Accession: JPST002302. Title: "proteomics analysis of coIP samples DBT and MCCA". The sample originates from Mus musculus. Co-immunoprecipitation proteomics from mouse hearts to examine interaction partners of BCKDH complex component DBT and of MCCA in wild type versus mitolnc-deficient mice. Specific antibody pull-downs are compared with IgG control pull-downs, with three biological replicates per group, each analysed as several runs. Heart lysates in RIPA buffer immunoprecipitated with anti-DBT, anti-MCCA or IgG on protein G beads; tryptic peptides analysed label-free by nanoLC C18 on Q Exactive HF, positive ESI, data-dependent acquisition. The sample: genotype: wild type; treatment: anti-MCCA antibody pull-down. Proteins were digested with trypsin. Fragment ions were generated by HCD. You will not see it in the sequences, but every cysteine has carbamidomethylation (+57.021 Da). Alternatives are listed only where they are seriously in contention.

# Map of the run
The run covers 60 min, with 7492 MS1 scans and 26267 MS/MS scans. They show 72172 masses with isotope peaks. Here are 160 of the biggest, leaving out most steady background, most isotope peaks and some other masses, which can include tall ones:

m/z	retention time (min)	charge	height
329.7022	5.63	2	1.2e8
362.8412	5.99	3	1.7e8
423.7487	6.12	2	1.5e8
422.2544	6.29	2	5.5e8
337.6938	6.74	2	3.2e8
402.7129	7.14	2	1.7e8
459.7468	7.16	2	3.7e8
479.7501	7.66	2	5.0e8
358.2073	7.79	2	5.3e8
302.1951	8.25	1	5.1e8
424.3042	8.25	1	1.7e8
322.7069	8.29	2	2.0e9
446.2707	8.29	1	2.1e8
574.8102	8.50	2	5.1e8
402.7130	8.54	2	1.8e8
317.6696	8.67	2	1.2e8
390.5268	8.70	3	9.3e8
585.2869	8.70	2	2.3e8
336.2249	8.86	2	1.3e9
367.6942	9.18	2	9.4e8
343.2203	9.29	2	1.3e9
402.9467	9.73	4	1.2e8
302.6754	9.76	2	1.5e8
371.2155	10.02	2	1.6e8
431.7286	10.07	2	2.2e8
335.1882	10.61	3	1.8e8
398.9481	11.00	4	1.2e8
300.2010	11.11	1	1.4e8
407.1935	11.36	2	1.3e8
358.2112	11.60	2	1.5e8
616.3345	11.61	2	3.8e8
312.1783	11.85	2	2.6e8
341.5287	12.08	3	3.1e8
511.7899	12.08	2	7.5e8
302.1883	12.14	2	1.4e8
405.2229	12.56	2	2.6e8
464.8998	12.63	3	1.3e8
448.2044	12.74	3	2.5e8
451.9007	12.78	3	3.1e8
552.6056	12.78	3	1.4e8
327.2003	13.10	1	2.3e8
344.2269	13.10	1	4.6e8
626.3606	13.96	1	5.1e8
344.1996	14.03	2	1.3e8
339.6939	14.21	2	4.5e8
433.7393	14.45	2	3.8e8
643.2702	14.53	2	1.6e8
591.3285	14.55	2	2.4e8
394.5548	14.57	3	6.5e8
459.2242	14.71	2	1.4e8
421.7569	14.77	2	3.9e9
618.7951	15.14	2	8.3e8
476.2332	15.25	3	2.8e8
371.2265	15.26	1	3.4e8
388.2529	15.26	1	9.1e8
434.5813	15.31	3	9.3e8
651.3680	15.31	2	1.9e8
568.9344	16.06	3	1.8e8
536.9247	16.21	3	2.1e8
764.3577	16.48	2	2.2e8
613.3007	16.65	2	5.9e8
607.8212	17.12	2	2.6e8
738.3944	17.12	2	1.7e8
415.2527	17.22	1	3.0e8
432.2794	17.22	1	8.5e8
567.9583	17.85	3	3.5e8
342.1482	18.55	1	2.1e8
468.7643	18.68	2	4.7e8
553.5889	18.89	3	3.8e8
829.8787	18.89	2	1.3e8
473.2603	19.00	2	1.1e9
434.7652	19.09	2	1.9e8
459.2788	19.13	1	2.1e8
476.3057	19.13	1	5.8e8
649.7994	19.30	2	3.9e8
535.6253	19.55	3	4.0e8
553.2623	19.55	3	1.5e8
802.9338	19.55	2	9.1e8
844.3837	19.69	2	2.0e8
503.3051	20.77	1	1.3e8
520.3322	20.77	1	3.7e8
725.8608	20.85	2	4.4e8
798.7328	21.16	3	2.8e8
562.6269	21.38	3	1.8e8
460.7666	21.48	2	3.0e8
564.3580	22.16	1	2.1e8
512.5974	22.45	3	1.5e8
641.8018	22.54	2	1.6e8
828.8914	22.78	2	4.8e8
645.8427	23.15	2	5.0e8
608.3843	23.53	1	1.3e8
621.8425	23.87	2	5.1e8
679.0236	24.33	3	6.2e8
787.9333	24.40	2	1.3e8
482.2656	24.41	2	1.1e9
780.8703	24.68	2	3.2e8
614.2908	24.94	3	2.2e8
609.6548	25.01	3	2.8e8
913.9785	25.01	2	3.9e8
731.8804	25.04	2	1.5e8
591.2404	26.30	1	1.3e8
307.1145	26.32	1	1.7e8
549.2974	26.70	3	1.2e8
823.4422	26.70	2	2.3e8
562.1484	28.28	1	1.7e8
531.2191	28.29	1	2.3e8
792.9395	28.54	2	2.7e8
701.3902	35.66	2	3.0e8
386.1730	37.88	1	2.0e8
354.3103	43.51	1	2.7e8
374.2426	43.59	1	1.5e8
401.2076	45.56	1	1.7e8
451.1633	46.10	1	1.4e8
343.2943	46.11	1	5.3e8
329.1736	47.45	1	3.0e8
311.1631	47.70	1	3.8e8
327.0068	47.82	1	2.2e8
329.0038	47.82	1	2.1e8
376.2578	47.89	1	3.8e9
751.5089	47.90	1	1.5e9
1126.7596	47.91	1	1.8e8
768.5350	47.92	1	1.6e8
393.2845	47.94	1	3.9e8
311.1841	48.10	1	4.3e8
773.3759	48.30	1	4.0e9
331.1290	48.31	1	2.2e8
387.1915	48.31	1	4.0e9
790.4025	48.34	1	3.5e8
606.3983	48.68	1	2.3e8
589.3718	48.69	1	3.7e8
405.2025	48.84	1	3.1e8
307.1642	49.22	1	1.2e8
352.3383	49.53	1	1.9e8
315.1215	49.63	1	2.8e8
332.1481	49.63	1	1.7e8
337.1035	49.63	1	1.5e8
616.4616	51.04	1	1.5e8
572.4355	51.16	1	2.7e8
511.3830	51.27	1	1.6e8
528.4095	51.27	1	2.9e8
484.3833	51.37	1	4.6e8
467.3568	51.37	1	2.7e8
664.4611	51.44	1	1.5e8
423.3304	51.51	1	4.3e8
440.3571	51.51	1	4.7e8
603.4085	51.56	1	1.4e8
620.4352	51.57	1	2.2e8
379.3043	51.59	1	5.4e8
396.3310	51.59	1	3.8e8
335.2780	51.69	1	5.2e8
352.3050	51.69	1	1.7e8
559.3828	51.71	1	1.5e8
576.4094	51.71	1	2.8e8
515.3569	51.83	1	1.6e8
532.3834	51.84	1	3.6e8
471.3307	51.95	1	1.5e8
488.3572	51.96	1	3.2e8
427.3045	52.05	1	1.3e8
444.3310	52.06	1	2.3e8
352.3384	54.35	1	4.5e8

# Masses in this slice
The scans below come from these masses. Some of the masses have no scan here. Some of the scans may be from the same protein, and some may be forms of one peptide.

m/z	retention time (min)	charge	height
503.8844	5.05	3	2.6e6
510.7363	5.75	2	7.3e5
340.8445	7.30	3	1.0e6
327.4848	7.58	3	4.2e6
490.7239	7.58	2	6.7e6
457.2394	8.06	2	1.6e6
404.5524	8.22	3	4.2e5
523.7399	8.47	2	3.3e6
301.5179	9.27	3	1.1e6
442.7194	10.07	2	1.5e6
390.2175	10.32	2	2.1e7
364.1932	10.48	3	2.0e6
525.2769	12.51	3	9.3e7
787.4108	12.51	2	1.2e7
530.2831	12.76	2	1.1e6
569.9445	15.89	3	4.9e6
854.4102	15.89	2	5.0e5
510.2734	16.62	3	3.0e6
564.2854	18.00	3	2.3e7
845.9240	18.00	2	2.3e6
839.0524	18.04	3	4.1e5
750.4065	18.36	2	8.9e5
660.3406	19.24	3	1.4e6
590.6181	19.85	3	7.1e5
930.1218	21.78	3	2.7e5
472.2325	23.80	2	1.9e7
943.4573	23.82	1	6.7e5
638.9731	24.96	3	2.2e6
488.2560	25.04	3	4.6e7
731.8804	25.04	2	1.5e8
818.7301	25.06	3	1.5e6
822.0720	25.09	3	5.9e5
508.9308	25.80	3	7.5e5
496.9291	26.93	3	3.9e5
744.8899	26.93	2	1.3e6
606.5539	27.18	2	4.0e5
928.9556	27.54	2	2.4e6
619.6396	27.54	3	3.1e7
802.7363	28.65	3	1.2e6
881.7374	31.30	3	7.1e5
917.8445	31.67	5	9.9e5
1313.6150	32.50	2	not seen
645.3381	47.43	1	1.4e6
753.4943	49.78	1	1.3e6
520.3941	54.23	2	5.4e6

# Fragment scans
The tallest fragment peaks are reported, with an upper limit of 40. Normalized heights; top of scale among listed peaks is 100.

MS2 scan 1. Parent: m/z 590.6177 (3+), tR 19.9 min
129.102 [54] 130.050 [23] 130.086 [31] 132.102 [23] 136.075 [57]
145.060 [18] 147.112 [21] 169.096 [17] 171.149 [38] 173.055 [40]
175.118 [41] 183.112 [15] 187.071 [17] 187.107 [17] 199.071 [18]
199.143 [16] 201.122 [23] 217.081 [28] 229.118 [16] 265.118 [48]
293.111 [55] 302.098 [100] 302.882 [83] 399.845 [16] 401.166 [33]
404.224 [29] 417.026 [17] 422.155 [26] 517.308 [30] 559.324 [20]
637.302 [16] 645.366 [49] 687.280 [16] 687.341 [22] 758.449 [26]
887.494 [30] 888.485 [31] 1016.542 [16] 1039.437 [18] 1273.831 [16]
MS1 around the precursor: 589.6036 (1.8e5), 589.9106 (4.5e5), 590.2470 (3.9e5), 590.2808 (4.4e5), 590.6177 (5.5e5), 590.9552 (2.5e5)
Candidate: no reliable match

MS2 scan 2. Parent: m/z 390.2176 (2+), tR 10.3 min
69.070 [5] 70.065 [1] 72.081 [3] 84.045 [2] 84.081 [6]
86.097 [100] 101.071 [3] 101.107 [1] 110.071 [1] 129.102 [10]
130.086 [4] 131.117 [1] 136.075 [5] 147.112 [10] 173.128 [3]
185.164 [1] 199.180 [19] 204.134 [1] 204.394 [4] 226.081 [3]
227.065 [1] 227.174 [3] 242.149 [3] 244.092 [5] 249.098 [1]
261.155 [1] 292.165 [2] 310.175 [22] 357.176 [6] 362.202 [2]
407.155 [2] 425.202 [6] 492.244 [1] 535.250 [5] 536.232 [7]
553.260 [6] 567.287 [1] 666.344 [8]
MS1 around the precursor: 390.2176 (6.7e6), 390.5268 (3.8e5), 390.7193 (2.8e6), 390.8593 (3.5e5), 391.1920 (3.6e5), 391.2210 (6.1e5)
Candidate: LLGEGYK
Certainty: tentative, 60%
From: Platelet-derived growth factor receptor beta (Pdgfrb, P05622), if the peptide is right
Ion assignments:
Imm-E-H2O	84.045
Imm-K-NH3	84.081
Imm-L/I	86.097
Imm-K	101.107
y1-H2O	129.102
y1-NH3	130.086
Imm-Y	136.075
y1	147.112
a2	199.180
int. GEG-H2O	226.081
b2	227.174
int. GEG	244.092
y2-H2O	292.165
y2	310.175
int. LGEG	357.176
int. GEGY	407.155
y5-H2O	535.250
y5-NH3	536.232
y5	553.260
y6	666.344

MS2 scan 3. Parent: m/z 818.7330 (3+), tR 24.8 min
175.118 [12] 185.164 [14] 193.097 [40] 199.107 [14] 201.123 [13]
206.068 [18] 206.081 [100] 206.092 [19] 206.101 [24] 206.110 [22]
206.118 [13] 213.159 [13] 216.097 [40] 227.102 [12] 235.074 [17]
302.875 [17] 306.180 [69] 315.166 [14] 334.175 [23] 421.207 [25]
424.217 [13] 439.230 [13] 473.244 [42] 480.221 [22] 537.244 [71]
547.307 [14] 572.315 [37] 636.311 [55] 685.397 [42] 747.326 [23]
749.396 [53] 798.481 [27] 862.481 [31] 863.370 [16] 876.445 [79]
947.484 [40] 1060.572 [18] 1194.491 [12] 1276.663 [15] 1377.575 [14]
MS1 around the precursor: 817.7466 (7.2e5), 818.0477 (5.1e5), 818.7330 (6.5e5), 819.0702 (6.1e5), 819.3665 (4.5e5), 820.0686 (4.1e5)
Candidate: AM(+31.99)QDAEVSKSDIGEVILVGGM(+15.99)TR
Certainty: tentative, 40%
From: Stress-70 protein, mitochondrial (Hspa9, P38647), if the peptide is right
Ion assignments:
y1	175.118
b2	235.074
y5-CH4SO	473.244
y4	480.221
y5	537.244
y6-CH4SO	572.315
y6	636.311
y7-CH4SO	685.397
b14^2	747.326
y7	749.396
y8-CH4SO	798.481
y8	862.481
b11	1194.491

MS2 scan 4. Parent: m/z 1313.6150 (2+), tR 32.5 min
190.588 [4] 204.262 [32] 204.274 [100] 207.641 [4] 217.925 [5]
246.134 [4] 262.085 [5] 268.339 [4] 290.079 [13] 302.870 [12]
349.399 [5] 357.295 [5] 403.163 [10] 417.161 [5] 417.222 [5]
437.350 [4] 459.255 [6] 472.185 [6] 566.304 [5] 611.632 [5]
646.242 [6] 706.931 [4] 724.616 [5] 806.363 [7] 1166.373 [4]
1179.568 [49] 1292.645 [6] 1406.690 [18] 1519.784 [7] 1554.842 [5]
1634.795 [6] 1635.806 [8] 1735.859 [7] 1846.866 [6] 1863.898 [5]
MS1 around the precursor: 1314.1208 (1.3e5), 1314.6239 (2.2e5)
Candidate: CELSSSVQTDINLPYLTMDASGPK
Certainty: fairly confident, 90%
From: Stress-70 protein, mitochondrial (Hspa9, P38647)
Ion assignments:
a2	262.085
b2	290.079
b3	403.163
y5	459.255
b4-H2O	472.185
b6-H2O	646.242
y8	806.363
y11	1179.568
y12	1292.645
y13	1406.690
y14	1519.784
y15	1634.795
y15+i	1635.806
y16	1735.859
y17-NH3	1846.866
y17	1863.898

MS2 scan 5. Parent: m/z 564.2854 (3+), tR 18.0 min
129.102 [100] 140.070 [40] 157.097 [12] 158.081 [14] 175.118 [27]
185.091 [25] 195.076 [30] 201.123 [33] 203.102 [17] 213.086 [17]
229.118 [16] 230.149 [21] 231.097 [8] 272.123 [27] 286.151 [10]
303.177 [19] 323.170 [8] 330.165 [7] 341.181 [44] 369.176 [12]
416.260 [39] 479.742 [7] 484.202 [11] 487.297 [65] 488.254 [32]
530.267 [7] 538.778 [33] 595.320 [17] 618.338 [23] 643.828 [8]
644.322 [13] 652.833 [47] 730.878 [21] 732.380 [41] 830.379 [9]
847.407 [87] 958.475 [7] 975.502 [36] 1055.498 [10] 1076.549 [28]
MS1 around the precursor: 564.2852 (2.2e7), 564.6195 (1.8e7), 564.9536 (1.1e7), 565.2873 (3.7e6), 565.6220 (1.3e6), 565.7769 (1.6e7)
Candidate: ETGVDLTKDNMALQR
Certainty: confident, 99%
From: Stress-70 protein, mitochondrial (Hspa9, P38647)
Ion assignments:
int. GV-CO	129.102
int. GV	157.097
y1	175.118
int. DL-CO	201.123
a2	203.102
b2-H2O	213.086
int. DL	229.118
int. TK	230.149
b2	231.097
int. GVD	272.123
y2-NH3	286.151
y2	303.177
int. DLT	330.165
b4-H2O	369.176
y3	416.260
y8-NH3^2	479.742
b5-H2O	484.202
y4	487.297
y8^2	488.254
y9-NH3^2	530.267
y9^2	538.778
y10^2	595.320
y5	618.338
y11-H2O^2	643.828
y11-NH3^2	644.322
y11^2	652.833
y13^2	730.878
y6	732.380
y7-NH3	830.379
y7	847.407
y8-NH3	958.475
y8	975.502
b10-H2O	1055.498
y9	1076.549

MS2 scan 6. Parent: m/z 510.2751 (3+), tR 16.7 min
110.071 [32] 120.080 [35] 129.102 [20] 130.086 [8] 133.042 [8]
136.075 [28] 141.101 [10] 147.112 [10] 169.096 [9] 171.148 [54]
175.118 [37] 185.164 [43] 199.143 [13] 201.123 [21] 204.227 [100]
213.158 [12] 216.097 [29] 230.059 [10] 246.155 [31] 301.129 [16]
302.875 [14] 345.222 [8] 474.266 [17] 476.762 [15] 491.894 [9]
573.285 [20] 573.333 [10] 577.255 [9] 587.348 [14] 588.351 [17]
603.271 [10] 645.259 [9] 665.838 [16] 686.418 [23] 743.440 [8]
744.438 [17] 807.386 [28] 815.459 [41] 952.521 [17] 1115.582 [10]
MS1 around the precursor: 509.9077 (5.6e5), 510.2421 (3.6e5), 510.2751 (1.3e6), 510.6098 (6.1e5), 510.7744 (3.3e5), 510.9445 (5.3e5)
Candidate: VVSQYHELVVQ(+0.98)AR
Certainty: confident, 98%
From: MICOS complex subunit Mic60 (Immt, Q8CAQ8)
Ion assignments:
Imm-H	110.071
Imm-Y	136.075
a2	171.148
y1	175.118
int. LV-CO	185.164
b2	199.143
int. LV	213.158
int. SQ	216.097
y2	246.155
int. YH	301.129
y4	474.266
y8^2	476.762
y5	573.333
y11^2	665.838
y6	686.418
y7	815.459
y8	952.521
y9	1115.582

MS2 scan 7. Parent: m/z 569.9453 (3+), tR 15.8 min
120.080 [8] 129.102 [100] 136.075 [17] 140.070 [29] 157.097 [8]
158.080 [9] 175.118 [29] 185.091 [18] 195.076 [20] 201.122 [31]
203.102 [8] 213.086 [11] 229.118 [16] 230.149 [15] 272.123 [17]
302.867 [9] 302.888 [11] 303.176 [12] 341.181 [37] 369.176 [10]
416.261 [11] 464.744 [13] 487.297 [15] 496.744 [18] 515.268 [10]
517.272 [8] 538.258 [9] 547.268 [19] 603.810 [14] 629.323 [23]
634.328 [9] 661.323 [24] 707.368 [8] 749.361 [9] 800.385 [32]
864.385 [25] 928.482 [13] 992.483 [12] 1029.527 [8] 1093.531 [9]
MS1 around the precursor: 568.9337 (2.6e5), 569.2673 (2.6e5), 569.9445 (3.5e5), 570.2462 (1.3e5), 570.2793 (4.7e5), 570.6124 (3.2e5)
Compared with scan 5, this peptide measures about 16.98 Da heavier. Recurring here: that scan's y1, y2, y3 and y4. Shifted by that mass, divided by the ion's charge: that scan's y6 to 749.361, y7 to 864.385, y8 to 992.483, y8^2 to 496.744, y9 to 1093.531.
Candidate: ETGVDLTKDN(+0.98)M(+15.99)ALQR
Certainty: confident, 99%
From: Stress-70 protein, mitochondrial (Hspa9, P38647)
Ion assignments:
y1	175.118
a2	203.102
b2-H2O	213.086
int. GVD	272.123
y2	303.176
b4-H2O	369.176
y3	416.261
y8-CH4SO^2	464.744
y4	487.297
y8^2	496.744
y9-CH4SO^2	515.268
y9-H2O^2	538.258
y9^2	547.268
y10^2	603.810
y11-CH4SO^2	629.323
y5	634.328
y11^2	661.323
y6	749.361
y7-CH4SO	800.385
y7	864.385
y8-CH4SO	928.482
y8	992.483
y9-CH4SO	1029.527
y9	1093.531

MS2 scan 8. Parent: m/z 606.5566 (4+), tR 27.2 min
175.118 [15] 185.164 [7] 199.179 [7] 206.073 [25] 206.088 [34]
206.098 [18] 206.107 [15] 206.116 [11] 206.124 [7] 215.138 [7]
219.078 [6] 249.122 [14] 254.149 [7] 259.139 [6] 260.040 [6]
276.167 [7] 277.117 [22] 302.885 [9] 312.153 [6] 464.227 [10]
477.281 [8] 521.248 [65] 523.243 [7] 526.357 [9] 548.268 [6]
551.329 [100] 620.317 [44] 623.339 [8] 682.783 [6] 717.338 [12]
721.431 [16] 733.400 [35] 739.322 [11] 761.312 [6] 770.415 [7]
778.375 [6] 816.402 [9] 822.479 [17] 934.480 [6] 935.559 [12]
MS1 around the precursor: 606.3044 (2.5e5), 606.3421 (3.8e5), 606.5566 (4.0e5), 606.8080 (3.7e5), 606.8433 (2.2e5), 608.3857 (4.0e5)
Candidate: AM(+15.99)QDAEVSKSDIGEVILVGGMTR with an M+1 precursor
Certainty: fairly confident, 90%
From: Stress-70 protein, mitochondrial (Hspa9, P38647)
Ion assignments:
y1	175.118
b2	219.078
y2-NH3	259.139
y2	276.167
y4	464.227
y5	521.248
y6	620.317
y7	733.400
b14^2	739.322
b7	761.312

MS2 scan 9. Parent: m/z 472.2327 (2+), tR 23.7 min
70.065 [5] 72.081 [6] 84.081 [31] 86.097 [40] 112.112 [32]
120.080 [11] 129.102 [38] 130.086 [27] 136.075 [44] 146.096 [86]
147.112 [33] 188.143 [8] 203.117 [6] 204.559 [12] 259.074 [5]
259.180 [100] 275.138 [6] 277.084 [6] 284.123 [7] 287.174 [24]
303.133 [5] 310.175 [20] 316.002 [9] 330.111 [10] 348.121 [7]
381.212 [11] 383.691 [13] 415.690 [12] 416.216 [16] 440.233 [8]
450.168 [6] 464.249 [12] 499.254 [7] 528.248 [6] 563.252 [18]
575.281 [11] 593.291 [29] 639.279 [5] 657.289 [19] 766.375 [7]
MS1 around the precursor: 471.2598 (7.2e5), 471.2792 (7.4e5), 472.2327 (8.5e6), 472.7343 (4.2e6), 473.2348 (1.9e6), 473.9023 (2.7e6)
Candidate: (+26.02)-LFEM(+15.99)AYK
Certainty: fairly confident, 85%
From: Stress-70 protein, mitochondrial (Hspa9, P38647)
Ion assignments:
Imm-K-NH3	84.081
Imm-L/I	86.097
a1	112.112
Imm-F	120.080
y1-H2O	129.102
y1-NH3	130.086
Imm-Y	136.075
y1	147.112
int. EM(+15.99)-H2O	259.074
a2	259.180
int. EM(+15.99)	277.084
b2	287.174
y2	310.175
int. EM(+15.99)A-H2O	330.111
int. EM(+15.99)A	348.121
y3	381.212
b3	416.216
parent-CH4SO^2	440.233
y4-CH4SO	464.249
b4-CH4SO	499.254
y4	528.248
b4	563.252
y5-CH4SO	593.291
y5-H2O	639.279
y5	657.289

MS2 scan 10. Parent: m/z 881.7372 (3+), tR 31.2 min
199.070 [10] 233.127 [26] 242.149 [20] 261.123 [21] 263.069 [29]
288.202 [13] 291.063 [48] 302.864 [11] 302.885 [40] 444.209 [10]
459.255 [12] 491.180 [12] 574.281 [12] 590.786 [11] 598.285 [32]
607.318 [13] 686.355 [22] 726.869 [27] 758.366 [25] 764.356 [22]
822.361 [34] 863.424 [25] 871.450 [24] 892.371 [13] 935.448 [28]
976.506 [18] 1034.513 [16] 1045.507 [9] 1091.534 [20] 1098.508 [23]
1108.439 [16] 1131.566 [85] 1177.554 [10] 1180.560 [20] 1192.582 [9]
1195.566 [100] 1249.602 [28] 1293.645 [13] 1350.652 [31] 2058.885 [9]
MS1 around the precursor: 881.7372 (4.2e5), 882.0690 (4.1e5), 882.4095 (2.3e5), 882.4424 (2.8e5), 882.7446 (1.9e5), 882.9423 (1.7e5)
Candidate: no peptide assigned

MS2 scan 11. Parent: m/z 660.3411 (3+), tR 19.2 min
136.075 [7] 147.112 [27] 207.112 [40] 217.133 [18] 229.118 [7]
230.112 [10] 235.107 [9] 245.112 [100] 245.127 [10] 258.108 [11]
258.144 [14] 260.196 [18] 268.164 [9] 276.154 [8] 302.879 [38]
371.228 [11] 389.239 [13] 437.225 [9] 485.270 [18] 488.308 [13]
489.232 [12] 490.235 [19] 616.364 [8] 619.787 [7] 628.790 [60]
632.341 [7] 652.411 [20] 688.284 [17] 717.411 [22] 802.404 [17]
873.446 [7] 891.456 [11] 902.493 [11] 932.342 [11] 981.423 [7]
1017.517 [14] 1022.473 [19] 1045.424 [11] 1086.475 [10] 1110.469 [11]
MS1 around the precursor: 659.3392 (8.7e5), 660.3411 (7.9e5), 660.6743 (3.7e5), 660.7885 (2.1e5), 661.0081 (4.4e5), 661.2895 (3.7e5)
Candidate: (+42.01)-KSQVFSTAADGQTQVEIK
Certainty: fairly confident, 85%
From: Stress-70 protein, mitochondrial (Hspa9, P38647)
Ion assignments:
y1	147.112
int. AAD	258.108
b2	258.144
y2	260.196
y3-H2O	371.228
y3	389.239
b8-H2O^2	437.225
b4	485.270
y4	488.308
y5	616.364
b5	632.341
y6	717.411
b7-H2O	802.404
b8-H2O	873.446
b8	891.456
y8	902.493
y9	1017.517

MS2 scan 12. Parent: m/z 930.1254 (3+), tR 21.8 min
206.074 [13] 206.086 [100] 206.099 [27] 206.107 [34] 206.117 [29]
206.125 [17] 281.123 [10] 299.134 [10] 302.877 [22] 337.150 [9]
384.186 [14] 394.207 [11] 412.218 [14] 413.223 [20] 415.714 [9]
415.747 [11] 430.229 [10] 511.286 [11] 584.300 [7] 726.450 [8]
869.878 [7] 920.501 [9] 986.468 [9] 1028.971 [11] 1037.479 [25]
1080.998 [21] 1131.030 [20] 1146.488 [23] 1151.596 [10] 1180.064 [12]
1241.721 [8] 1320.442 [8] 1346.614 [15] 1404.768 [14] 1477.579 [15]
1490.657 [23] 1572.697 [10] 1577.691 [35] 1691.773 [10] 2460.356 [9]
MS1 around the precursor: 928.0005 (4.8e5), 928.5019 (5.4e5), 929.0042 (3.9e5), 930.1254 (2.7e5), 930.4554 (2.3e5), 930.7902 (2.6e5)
Candidate: GASTLVVSPSAQLSGSSLCGSNVTDHTR
Certainty: fairly confident, 90%
From: Muscular LMNA-interacting protein (Mlip, Q5FW52)
Ion assignments:
b4-H2O	299.134
int. PSAQ	384.186
b5-H2O	412.218
y3	413.223
b5	430.229
b6-H2O	511.286
int. PSAQLS	584.300
y9	986.468
y20-NH3^2	1028.971
y20^2	1037.479
y21^2	1080.998
y10	1146.488
y23^2	1180.064
y12	1346.614
y14	1490.657
y15	1577.691

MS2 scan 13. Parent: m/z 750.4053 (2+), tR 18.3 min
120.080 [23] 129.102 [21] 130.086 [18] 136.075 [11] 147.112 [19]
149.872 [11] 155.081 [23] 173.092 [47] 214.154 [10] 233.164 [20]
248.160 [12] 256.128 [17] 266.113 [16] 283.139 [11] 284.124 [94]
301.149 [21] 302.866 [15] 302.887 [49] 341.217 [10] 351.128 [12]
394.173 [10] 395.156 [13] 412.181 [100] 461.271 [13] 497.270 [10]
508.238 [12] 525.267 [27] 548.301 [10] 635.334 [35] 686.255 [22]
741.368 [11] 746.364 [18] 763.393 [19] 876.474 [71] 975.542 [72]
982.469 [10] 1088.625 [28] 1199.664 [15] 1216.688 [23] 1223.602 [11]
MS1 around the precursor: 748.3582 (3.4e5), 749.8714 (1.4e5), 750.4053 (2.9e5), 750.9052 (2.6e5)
Candidate: (+26.02)-EQQIVIQSSGGLSK
Certainty: fairly confident, 85%
From: Stress-70 protein, mitochondrial (Hspa9, P38647)
Ion assignments:
y1-H2O	129.102
y1-NH3	130.086
y1	147.112
a2	256.128
b2-H2O	266.113
b2	284.124
int. QIV	341.217
b3-H2O	394.173
b3-NH3	395.156
b3	412.181
y5	461.271
a4	497.270
b4-NH3	508.238
b4	525.267
y6	548.301
y7	635.334
y8-NH3	746.364
y8	763.393
y9	876.474
y10	975.542
y11	1088.625
y12-NH3	1199.664
y12	1216.688

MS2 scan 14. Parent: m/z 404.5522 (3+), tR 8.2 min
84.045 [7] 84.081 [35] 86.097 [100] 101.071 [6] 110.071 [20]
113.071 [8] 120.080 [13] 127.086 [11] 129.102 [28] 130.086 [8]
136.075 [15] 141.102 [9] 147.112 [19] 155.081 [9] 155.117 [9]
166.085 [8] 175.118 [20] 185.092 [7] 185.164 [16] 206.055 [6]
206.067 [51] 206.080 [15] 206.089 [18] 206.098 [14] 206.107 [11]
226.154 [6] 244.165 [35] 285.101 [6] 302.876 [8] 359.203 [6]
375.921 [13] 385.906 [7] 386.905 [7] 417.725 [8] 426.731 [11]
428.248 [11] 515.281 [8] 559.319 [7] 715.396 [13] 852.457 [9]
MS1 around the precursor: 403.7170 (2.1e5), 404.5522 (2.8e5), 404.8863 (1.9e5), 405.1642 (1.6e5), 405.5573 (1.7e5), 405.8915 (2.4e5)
Candidate: IVM(+15.99)HSLSPSPK
Certainty: confident, 99%
From: Muscular LMNA-interacting protein (Mlip, Q5FW52)
Ion assignments:
Imm-K-NH3	84.081
Imm-L/I	86.097
Imm-H	110.071
y1-H2O	129.102
y1-NH3	130.086
y1	147.112
int. SP	185.092
a2	185.164
y2-H2O	226.154
y2	244.165
int. M(+15.99)H	285.101
y8-H2O^2	417.725
y8^2	426.731
y4	428.248
y5	515.281
y7	715.396
y8	852.457

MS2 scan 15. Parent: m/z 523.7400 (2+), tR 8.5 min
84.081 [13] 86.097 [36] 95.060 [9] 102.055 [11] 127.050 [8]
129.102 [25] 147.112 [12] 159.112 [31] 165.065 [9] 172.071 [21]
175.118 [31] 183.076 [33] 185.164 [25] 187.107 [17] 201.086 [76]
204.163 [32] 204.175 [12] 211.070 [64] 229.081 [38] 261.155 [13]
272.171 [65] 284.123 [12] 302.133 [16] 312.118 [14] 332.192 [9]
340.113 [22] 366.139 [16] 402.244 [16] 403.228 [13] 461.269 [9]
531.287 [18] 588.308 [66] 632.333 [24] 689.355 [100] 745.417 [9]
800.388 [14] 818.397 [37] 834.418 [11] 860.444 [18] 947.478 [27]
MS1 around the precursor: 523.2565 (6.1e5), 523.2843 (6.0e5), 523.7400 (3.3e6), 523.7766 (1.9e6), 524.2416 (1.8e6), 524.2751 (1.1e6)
Candidate: (+26.02)-DSETGENIR
Certainty: leaning, 80%
From: Stress-70 protein, mitochondrial (Hspa9, P38647), if the peptide is right
Ion assignments:
Imm-L/I	86.097
Imm-E	102.055
y1	175.118
a2	201.086
b2-H2O	211.070
b2	229.081
b3-H2O	340.113
y3	402.244
y4	531.287
y5	588.308
y6	689.355
y7-H2O	800.388
y7	818.397

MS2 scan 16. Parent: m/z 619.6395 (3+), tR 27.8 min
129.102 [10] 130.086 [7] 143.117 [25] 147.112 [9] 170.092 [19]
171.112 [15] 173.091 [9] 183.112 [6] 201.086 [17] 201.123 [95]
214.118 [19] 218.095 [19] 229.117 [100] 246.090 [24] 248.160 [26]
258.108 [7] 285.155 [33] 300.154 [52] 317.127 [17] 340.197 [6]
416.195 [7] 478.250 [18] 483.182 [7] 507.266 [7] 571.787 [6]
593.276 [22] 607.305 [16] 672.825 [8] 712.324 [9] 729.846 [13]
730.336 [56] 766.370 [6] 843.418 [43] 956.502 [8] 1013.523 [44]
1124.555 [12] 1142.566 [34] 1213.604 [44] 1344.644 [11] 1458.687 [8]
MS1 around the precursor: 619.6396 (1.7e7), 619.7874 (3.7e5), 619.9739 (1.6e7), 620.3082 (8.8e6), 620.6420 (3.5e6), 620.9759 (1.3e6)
Candidate: VEAVNMAEGIIHDTETK
Certainty: confident, 99%
From: Stress-70 protein, mitochondrial (Hspa9, P38647)
Ion assignments:
y1-H2O	129.102
y1-NH3	130.086
int. AV-CO	143.117
y1	147.112
int. AV	171.112
int. EA-CO	173.091
int. EA	201.086
a2	201.123
int. VN	214.118
int. NM-CO	218.095
b2	229.117
int. NM	246.090
y2	248.160
int. AEG	258.108
int. AVN	285.155
b3	300.154
int. NMA	317.127
int. AVNM	416.195
y4	478.250
int. HDTE	483.182
y9^2	507.266
y10^2	571.787
y5	593.276
y11^2	607.305
y12^2	672.825
y6-H2O	712.324
y13^2	729.846
y6	730.336
y7	843.418
y8	956.502
y9	1013.523
y10-H2O	1124.555
y10	1142.566
y11	1213.604
y12	1344.644
y13	1458.687

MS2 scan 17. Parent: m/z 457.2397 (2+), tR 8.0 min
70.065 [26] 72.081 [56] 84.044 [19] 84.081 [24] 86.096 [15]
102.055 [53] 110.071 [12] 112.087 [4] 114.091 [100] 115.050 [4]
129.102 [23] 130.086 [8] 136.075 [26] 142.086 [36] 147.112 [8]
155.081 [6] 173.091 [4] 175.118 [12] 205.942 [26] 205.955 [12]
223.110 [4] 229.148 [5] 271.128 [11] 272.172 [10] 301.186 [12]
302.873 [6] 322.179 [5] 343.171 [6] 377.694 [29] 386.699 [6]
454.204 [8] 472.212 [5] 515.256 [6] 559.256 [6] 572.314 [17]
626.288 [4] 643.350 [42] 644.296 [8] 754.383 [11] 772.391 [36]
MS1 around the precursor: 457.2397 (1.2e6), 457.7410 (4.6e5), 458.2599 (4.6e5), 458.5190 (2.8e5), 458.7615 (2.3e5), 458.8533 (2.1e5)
Candidate: (+42.01)-VEADRPGK
Certainty: confident, 99%
From: RNA-binding motif protein, X chromosome (Rbmx, Q9WV02) (or a close relative)
Ion assignments:
Imm-P	70.065
Imm-V	72.081
Imm-E-H2O	84.044
Imm-K-NH3	84.081
Imm-E	102.055
Imm-R-NH3	112.087
a1	114.091
y1-H2O	129.102
y1-NH3	130.086
b1	142.086
y1	147.112
int. PG	155.081
y4^2	229.148
b2	271.128
y3	301.186
y6^2	322.179
int. ADR	343.171
y7-H2O^2	377.694
y7^2	386.699
int. EADR	472.212
y5	572.314
y6	643.350
y7-H2O	754.383
y7	772.391

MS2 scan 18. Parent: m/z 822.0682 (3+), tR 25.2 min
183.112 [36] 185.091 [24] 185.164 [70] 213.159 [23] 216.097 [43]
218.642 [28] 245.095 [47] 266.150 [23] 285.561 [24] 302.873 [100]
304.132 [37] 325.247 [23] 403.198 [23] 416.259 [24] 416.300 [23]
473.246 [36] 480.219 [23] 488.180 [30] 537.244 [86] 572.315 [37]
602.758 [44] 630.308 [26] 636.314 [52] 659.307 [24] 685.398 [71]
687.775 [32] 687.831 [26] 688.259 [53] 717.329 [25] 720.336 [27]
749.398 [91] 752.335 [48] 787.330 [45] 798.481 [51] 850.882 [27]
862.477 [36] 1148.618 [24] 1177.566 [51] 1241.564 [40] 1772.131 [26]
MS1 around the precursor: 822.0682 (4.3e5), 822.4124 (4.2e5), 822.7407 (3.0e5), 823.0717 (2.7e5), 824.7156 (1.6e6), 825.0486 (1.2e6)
Candidate: (+42.01)-AMQDAEVSKSDIGEVILVGGM(+15.99)TR
Certainty: fairly confident, 90%
From: Stress-70 protein, mitochondrial (Hspa9, P38647)
Ion assignments:
b2	245.095
y5-CH4SO	473.246
y4	480.219
b4	488.180
y5	537.244
y6-CH4SO	572.315
b11^2	602.758
y6	636.314
b12^2	659.307
y7-CH4SO	685.398
b6	688.259
y7	749.398
b14^2	752.335
b7	787.330
y8-CH4SO	798.481
y8	862.477

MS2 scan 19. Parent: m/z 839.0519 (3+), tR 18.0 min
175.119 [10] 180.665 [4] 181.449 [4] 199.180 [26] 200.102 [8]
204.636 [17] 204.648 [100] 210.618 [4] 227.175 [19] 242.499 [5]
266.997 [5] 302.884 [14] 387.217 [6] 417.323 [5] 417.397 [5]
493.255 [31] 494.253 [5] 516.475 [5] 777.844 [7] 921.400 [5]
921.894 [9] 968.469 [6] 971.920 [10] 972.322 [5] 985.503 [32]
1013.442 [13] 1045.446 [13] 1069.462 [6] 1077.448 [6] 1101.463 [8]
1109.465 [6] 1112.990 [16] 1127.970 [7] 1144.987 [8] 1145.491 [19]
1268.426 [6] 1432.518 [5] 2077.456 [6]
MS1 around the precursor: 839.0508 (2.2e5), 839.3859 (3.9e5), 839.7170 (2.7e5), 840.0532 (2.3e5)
Candidate: ILAQM(+15.99)TGTEYM(+31.99)QDPDEEALRR
Certainty: tentative, 40%
From: LIM domain-binding protein 3 (Ldb3, Q9JKS4), if the peptide is right
Ion assignments:
y1	175.119
a2	199.180
b2	227.175
y6^2	387.217
y8^2	493.255
y12^2	777.844
y15^2	921.400
y15^2+i	921.894
y8-NH3	968.469
y16^2	971.920
y8	985.503
y17-CH4SO^2	1013.442
y17^2	1045.446
y18^2	1109.465
y19-CH4SO^2	1112.990
y19^2	1144.987
y19^2+i	1145.491

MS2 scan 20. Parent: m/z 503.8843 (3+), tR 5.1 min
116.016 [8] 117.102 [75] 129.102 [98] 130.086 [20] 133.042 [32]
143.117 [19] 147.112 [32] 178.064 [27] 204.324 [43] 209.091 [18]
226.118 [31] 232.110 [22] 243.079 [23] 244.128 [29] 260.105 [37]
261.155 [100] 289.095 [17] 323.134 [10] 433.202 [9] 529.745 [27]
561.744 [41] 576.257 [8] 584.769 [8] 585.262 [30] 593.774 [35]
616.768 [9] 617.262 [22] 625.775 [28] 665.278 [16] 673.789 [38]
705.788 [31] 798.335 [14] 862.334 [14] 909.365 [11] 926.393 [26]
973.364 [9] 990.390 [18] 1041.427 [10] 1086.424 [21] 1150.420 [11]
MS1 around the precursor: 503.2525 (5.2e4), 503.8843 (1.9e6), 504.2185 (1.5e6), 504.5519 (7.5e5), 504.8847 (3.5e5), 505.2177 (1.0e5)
Candidate: VCQGEREM(+15.99)AGDNK
Certainty: confident, 99%
From: Stress-70 protein, mitochondrial (Hspa9, P38647)
Ion assignments:
y1-H2O	129.102
y1-NH3	130.086
Imm-C(cam)	133.042
y1	147.112
a2	232.110
y2-NH3	244.128
b2	260.105
y2	261.155
y4	433.202
y10-CH4SO^2	529.745
y10^2	561.744
y11-CH4SO^2	593.774
y11-H2O^2	616.768
y11-NH3^2	617.262
y11^2	625.775
y12-CH4SO^2	673.789
y12^2	705.788

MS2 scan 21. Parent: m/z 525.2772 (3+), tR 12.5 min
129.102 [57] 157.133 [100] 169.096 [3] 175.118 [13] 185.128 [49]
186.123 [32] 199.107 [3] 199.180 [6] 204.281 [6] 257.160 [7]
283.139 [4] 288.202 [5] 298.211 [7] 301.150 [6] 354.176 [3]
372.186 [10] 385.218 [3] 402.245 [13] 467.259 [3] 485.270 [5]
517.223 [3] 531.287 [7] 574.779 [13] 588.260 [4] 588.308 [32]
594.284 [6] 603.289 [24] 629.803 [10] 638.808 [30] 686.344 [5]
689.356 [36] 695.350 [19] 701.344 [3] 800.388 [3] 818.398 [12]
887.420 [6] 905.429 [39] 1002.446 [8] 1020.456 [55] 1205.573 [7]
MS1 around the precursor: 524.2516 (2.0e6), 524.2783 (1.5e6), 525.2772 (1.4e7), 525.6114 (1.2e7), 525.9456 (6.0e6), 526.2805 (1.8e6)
Candidate: ALLAGKDSETGENIR
Certainty: confident, 99%
From: Stress-70 protein, mitochondrial (Hspa9, P38647)
Ion assignments:
a2	157.133
y1	175.118
b2	185.128
int. GK	186.123
int. AGK	257.160
y2	288.202
b3	298.211
int. GKD	301.150
int. AGKD	372.186
y3-NH3	385.218
y3	402.245
y4	531.287
y10^2	574.779
y5	588.308
y11-H2O^2	594.284
y11^2	603.289
y12-H2O^2	629.803
y12^2	638.808
y13-H2O^2	686.344
y6	689.356
y13^2	695.350
y7-H2O	800.388
y7	818.398
y8-H2O	887.420
y8	905.429
y9-H2O	1002.446
y9	1020.456
y11	1205.573

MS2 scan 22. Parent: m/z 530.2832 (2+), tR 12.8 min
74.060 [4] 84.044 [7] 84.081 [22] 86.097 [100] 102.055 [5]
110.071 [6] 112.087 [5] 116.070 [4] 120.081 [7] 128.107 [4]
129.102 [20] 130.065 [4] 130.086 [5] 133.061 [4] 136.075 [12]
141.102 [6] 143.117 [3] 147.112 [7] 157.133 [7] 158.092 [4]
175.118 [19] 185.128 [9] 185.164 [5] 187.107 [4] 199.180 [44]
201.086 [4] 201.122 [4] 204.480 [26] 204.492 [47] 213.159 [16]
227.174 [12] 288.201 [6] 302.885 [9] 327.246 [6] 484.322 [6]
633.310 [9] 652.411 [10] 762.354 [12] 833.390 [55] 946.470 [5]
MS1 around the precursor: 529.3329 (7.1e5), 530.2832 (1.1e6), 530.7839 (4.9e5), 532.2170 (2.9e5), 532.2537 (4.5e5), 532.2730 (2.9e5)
Candidate: IIAECNAIR
Certainty: confident, 99%
From: Catenin alpha-3 (Ctnna3, Q65CL1)
Ion assignments:
Imm-E-H2O	84.044
Imm-L/I	86.097
Imm-E	102.055
Imm-R-NH3	112.087
int. IA-CO	157.133
y1-NH3	158.092
y1	175.118
int. IA	185.128
a2	199.180
int. AE	201.086
b2	227.174
y2	288.201
y5	633.310
y6	762.354
y7	833.390
y8	946.470

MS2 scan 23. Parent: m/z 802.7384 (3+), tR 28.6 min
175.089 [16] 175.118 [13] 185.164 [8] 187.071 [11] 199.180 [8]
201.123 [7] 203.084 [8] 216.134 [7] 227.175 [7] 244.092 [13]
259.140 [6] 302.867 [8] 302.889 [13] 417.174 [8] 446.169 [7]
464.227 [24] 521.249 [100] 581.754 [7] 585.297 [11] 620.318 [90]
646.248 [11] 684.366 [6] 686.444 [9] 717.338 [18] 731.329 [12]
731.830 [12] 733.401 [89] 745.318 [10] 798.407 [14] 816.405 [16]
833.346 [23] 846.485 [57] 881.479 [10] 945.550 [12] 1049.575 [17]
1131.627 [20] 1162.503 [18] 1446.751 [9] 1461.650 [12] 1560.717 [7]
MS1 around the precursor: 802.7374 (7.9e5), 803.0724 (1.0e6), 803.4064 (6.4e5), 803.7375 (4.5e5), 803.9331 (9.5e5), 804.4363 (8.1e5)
Candidate: AMQDAEVSKSDIGEVILVGGMTR
Certainty: confident, 99%
From: Stress-70 protein, mitochondrial (Hspa9, P38647)
Ion assignments:
a2	175.089
y1	175.118
int. DA	187.071
int. IL-CO	199.180
b2	203.084
int. SK	216.134
int. IL	227.175
int. QD	244.092
y2-NH3	259.140
b4	446.169
y4	464.227
y5	521.249
b11^2	581.754
y6	620.318
b6	646.248
b14^2	731.329
b14^2+i	731.830
y7	733.401
b7	745.318
y8	846.485
y9	945.550
b11	1162.503
y14	1446.751
b14	1461.650
b15	1560.717

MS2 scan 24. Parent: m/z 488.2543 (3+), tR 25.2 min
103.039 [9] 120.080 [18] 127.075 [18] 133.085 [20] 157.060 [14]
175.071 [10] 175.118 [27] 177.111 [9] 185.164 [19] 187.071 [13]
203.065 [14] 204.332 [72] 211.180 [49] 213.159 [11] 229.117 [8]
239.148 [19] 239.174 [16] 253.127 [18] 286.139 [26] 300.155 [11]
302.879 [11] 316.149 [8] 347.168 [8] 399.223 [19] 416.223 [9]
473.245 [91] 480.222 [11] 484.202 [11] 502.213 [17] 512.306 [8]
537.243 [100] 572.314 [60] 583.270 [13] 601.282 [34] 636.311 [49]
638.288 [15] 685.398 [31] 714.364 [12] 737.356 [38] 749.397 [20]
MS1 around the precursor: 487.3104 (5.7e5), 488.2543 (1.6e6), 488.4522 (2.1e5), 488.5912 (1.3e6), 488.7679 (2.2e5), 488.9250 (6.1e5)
Compared with scan 18, the neutral mass is about 1001.44 Da lighter. The peaks in common include that scan's y4, y5, y6 and y7.
Candidate: SDIGEVILVGGM(+15.99)TR
Certainty: confident, 99%
From: Stress-70 protein, mitochondrial (Hspa9, P38647)
Ion assignments:
a2	175.071
y1	175.118
b2	203.065
int. DIG	286.139
int. IGE	300.155
b3	316.149
int. IGEV	399.223
y4-CH4SO	416.223
y5-CH4SO	473.245
y4	480.222
b5-H2O	484.202
b5	502.213
y5	537.243
y6-CH4SO	572.314
b6-H2O	583.270
b6	601.282
y6	636.311
y7-CH4SO	685.398
b7	714.364
y7	749.397

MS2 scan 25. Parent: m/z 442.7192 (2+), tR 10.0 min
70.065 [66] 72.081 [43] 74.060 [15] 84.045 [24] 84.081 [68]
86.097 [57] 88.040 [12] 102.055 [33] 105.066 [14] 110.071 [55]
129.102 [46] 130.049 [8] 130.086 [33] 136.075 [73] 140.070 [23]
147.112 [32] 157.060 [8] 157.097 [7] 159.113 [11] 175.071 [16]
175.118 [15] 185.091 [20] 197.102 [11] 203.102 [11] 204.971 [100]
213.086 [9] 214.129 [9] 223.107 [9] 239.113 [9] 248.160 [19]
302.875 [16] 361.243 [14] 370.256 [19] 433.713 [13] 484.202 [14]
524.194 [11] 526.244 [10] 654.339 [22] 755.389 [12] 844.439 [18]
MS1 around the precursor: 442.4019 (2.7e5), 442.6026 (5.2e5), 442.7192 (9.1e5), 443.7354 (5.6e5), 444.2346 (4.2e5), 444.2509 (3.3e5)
Candidate: ETGVDLTK, carrying a sodium ion in place of a proton (+21.982 Da) at an undetermined site
Certainty: fairly confident, 90%
From: Stress-70 protein, mitochondrial (Hspa9, P38647)
Ion assignments:
Imm-V	72.081
Imm-T	74.060
Imm-E-H2O	84.045
Imm-K-NH3	84.081
Imm-L/I	86.097
a1	102.055
y1-H2O	129.102
y1-NH3	130.086
y1	147.112
a2	203.102
b2-H2O	213.086
y2	248.160
y3	361.243
parent-H2O^2	433.713
b5	524.194
y6	654.339
y7	755.389

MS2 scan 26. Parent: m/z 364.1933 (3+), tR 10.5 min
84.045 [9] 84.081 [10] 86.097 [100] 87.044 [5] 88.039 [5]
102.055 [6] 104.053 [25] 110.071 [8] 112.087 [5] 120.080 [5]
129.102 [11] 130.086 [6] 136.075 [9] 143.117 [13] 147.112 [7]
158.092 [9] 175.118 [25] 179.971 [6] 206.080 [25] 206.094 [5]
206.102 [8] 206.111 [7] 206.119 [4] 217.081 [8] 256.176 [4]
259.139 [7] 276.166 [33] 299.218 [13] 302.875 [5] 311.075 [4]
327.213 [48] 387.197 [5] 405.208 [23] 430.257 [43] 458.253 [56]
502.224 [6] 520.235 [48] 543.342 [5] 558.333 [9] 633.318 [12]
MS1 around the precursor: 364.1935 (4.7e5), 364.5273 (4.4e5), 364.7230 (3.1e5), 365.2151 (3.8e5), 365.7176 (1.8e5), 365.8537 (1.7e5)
Candidate: RVAMIDETR
Certainty: confident, 99%
From: MICOS complex subunit Mic60 (Immt, Q8CAQ8)
Ion assignments:
Imm-E-H2O	84.045
Imm-L/I	86.097
Imm-D	88.039
Imm-E	102.055
Imm-M	104.053
Imm-R-NH3	112.087
b2-NH3^2	120.080
y1-NH3	158.092
y1	175.118
b2	256.176
y2-NH3	259.139
y2	276.166
a3	299.218
b3	327.213
y3-H2O	387.197
y3	405.208
a4	430.257
b4	458.253
y4-H2O	502.224
y4	520.235
y5	633.318

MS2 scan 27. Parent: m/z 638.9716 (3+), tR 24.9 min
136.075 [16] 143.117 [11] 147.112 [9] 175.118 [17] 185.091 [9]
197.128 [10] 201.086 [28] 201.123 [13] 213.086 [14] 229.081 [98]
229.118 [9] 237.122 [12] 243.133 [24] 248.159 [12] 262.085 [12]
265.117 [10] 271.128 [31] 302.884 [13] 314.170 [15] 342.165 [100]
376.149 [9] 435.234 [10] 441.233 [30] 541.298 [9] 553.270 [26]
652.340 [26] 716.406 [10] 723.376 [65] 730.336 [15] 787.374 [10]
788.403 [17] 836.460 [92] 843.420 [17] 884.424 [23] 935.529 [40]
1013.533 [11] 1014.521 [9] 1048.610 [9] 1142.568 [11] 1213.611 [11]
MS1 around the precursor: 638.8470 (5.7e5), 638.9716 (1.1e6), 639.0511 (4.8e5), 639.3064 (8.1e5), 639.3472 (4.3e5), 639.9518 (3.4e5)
Compared with scan 16, this peptide measures about 58.00 Da heavier. The peaks in common include scan 16's y1, y2, y6, y7, y9, y10 and y11.
Candidate: (+42.01)-VEAVNM(+15.99)AEGIIHDTETK
Certainty: fairly confident, 90%
From: Stress-70 protein, mitochondrial (Hspa9, P38647)
Ion assignments:
y1	147.112
a2	243.133
y2	248.159
b2	271.128
a3	314.170
b3	342.165
b4	441.233
y6	730.336
y14^2	787.374
y7	843.420
y9	1013.533
y10	1142.568
y11	1213.611

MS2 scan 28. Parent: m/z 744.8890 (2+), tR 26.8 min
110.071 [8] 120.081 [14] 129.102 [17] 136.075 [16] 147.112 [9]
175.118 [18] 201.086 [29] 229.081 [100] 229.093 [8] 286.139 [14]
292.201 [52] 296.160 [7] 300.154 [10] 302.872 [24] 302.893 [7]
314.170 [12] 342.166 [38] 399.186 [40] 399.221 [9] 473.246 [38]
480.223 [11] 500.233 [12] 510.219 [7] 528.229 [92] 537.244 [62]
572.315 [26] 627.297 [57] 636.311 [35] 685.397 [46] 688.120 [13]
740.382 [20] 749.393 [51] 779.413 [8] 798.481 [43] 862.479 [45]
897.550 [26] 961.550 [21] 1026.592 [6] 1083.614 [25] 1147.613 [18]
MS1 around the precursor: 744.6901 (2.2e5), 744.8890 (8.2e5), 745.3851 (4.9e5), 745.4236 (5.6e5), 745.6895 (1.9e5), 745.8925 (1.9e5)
Compared with scan 24, this peptide measures about 26.02 Da heavier. The peaks in common include scan 24's y1, y4, y5, y6 and y7. Shifted by that mass: that scan's b2 to 229.081, b3 to 342.166, b5 to 528.229, b6 to 627.297, b7 to 740.382.
Candidate: (+26.02)-SDIGEVILVGGM(+15.99)TR
Certainty: fairly confident, 90%
From: Stress-70 protein, mitochondrial (Hspa9, P38647)
Ion assignments:
y1	175.118
a2	201.086
b2	229.081
int. DIG	286.139
int. IGE	300.154
a3	314.170
b3	342.166
b4	399.186
int. IGEV	399.221
y5-CH4SO	473.246
y4	480.223
a5	500.233
b5-H2O	510.219
b5	528.229
y5	537.244
y6-CH4SO	572.315
b6	627.297
y6	636.311
y7-CH4SO	685.397
b7	740.382
y7	749.393
y8-CH4SO	798.481
y8	862.479
y9-CH4SO	897.550
y9	961.550
y10-CH4SO	1026.592
y11-CH4SO	1083.614
y11	1147.613

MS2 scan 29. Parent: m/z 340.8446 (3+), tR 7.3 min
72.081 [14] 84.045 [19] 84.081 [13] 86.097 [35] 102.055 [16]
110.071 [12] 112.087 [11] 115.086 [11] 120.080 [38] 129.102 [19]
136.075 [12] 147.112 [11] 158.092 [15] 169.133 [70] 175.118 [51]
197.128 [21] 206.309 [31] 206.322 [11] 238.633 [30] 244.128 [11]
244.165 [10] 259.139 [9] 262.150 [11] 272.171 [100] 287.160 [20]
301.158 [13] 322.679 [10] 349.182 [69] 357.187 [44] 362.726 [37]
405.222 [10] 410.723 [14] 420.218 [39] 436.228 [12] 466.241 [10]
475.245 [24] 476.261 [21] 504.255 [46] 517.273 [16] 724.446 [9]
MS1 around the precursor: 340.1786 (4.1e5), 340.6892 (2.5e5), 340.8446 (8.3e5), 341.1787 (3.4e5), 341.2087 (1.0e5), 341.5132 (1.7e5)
Candidate: AERFPASSR
Certainty: confident, 99%
From: LIM domain-binding protein 3 (Ldb3, Q9JKS4)
Ion assignments:
Imm-E-H2O	84.045
Imm-E	102.055
Imm-R-NH3	112.087
Imm-F	120.080
y1-NH3	158.092
y1	175.118
y5^2	259.139
y2	262.150
b5^2	301.158
y3	349.182
b3	357.187
y7^2	410.723
y4	420.218
y8-H2O^2	466.241
y8^2	475.245
a4	476.261
b4	504.255
y5	517.273

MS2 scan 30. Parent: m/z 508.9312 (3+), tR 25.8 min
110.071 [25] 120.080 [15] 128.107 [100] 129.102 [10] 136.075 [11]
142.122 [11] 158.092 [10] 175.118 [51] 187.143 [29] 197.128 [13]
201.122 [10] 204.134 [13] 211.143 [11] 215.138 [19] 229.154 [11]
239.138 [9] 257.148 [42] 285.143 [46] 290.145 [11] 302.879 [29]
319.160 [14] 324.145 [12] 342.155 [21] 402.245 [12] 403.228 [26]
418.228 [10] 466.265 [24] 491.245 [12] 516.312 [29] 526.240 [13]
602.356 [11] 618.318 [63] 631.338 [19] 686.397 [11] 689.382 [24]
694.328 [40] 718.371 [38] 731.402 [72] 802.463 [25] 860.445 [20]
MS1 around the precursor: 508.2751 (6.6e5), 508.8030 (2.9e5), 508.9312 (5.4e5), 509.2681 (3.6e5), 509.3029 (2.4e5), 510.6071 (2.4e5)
Candidate: GFHPSPALSDLIDR
Certainty: confident, 99%
From: Muscular LMNA-interacting protein (Mlip, Q5FW52)
Ion assignments:
Imm-H	110.071
Imm-F	120.080
y1-NH3	158.092
y1	175.118
y2	290.145
b3-H2O	324.145
b3	342.155
y3	403.228
int. PSPAL	466.265
y4	516.312
b5	526.240
b12^2	618.318
y5	631.338
b7	694.328
y6	718.371

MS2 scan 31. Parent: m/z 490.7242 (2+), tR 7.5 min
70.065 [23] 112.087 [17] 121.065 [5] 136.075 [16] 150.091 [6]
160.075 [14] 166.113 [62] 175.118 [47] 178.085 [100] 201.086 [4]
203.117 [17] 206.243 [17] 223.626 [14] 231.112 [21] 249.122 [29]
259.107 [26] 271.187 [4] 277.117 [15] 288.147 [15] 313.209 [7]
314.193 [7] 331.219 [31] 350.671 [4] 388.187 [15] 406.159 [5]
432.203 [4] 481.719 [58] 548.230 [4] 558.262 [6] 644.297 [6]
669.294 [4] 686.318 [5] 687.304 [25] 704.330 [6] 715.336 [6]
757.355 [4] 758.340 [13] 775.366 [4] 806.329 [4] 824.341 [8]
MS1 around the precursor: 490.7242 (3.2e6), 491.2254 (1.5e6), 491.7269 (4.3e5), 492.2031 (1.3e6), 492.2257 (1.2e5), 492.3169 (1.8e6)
Candidate: (+42.01)-YAEEDRR
Certainty: fairly confident, 85%
From: Stress-70 protein, mitochondrial (Hspa9, P38647)
Ion assignments:
Imm-R-NH3	112.087
Imm-Y	136.075
y1	175.118
a1	178.085
int. AE	201.086
a2	249.122
b2-H2O	259.107
b2	277.117
y4^2	288.147
y2-H2O	313.209
y2-NH3	314.193
y2	331.219
y6^2	388.187
b3	406.159
parent-H2O^2	481.719
y4-NH3	558.262
y5-H2O	686.318
y5-NH3	687.304
y5	704.330
y6-H2O	757.355
y6-NH3	758.340
y6	775.366
b6	806.329

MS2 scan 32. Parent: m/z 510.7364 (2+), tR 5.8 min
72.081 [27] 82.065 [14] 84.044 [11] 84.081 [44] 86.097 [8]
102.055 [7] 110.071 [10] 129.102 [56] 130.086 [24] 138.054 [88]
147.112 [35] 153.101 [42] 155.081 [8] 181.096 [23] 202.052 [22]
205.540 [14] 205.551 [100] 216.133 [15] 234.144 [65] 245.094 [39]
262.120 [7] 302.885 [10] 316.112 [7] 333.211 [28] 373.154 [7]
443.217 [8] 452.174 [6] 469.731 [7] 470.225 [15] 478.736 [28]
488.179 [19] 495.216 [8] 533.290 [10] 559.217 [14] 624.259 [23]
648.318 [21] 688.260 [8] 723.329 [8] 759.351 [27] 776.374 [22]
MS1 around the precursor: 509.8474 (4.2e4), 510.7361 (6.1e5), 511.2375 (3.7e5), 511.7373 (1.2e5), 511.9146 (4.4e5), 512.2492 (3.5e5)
Compared with scan 18, this peptide measures about 1443.72 Da lighter. Recurring here: that scan's b2, b4 and b6.
Candidate: (+42.01)-AMQDAEVSK
Certainty: fairly confident, 90%
From: Stress-70 protein, mitochondrial (Hspa9, P38647)
Ion assignments:
Imm-V	72.081
Imm-E-H2O	84.044
Imm-K-NH3	84.081
Imm-E	102.055
y1-H2O	129.102
y1-NH3	130.086
y1	147.112
y2-H2O	216.133
y2	234.144
b2	245.094
int. DAE	316.112
y3	333.211
b3	373.154
b4	488.179
y5	533.290
b5	559.217
y6	648.318
b6	688.260
y7-NH3	759.351
y7	776.374

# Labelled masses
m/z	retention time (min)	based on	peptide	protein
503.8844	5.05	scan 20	VCQGEREM(+15.99)AGDNK	Hspa9
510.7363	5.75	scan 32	(+42.01)-AMQDAEVSK	Hspa9
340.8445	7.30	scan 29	AERFPASSR	Ldb3
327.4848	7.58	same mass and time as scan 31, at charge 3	(+42.01)-YAEEDRR	Hspa9
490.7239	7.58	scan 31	(+42.01)-YAEEDRR	Hspa9
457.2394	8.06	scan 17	(+42.01)-VEADRPGK	Rbmx (or a close relative)
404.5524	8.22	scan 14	IVM(+15.99)HSLSPSPK	Mlip
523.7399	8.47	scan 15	(+26.02)-DSETGENIR (uncertain)	Hspa9, if the peptide is right
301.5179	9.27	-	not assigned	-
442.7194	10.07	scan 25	ETGVDLTK with a sodium ion in place of a proton (+21.982 Da); the site is not settled	Hspa9
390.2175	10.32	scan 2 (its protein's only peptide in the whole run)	LLGEGYK (uncertain)	Pdgfrb, if the peptide is right (rests on one peptide)
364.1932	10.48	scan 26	RVAMIDETR	Immt
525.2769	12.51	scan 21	ALLAGKDSETGENIR	Hspa9
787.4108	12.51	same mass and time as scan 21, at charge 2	ALLAGKDSETGENIR	Hspa9
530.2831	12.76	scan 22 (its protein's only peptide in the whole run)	IIAECNAIR	Ctnna3 (rests on one peptide)
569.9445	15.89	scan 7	ETGVDLTKDN(+0.98)M(+15.99)ALQR	Hspa9
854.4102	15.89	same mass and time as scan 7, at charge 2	ETGVDLTKDN(+0.98)M(+15.99)ALQR	Hspa9
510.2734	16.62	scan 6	VVSQYHELVVQ(+0.98)AR	Immt
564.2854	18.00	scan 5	ETGVDLTKDNMALQR	Hspa9
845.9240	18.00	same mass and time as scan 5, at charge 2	ETGVDLTKDNMALQR	Hspa9
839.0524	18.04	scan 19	ILAQM(+15.99)TGTEYM(+31.99)QDPDEEALRR (only a guess)	Ldb3, if the peptide is right
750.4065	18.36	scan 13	(+26.02)-EQQIVIQSSGGLSK	Hspa9
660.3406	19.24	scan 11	(+42.01)-KSQVFSTAADGQTQVEIK	Hspa9
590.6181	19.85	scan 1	not assigned	-
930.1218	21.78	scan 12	GASTLVVSPSAQLSGSSLCGSNVTDHTR	Mlip
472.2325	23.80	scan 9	(+26.02)-LFEM(+15.99)AYK	Hspa9
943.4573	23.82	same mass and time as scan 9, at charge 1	(+26.02)-LFEM(+15.99)AYK	Hspa9
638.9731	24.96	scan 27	(+42.01)-VEAVNM(+15.99)AEGIIHDTETK	Hspa9
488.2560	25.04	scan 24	SDIGEVILVGGM(+15.99)TR	Hspa9
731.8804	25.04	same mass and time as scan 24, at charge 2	SDIGEVILVGGM(+15.99)TR	Hspa9
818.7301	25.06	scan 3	AM(+31.99)QDAEVSKSDIGEVILVGGM(+15.99)TR (only a guess)	Hspa9, if the peptide is right
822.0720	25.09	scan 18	(+42.01)-AMQDAEVSKSDIGEVILVGGM(+15.99)TR	Hspa9
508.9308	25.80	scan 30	GFHPSPALSDLIDR	Mlip
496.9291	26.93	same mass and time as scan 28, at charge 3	(+26.02)-SDIGEVILVGGM(+15.99)TR	Hspa9
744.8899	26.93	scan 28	(+26.02)-SDIGEVILVGGM(+15.99)TR	Hspa9
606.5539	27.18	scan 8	AM(+15.99)QDAEVSKSDIGEVILVGGMTR with an M+1 precursor	Hspa9
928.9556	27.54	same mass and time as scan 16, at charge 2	VEAVNMAEGIIHDTETK	Hspa9
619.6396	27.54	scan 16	VEAVNMAEGIIHDTETK	Hspa9
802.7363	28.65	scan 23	AMQDAEVSKSDIGEVILVGGMTR	Hspa9
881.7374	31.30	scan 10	not assigned	-
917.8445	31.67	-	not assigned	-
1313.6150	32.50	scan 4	CELSSSVQTDINLPYLTMDASGPK	Hspa9
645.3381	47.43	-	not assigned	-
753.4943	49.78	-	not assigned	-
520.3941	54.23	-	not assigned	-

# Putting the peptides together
- Scans 4, 5, 7, 8, 9, 11, 13, 16, 18, 20, 21, 23, 24, 25, 27, 28, 31 and 32: 13 peptides of Stress-70 protein, mitochondrial (Hspa9, P38647). These scans cover residues 293-307, 317-340, 369-391, 468-498, 542-555, 568-574, 579-595, 620-634 and 647-653 of its 679 residues. Scans 3 and 15 may belong here too.
- Scans 6 and 26: 2 peptides of MICOS complex subunit Mic60 (Immt, Q8CAQ8). These scans cover residues 353-365 and 643-651 of its 757 residues.
- Scans 12, 14 and 30: 3 peptides of Muscular LMNA-interacting protein (Mlip, Q5FW52). These scans cover residues 274-301, 347-357 and 583-596 of its 967 residues.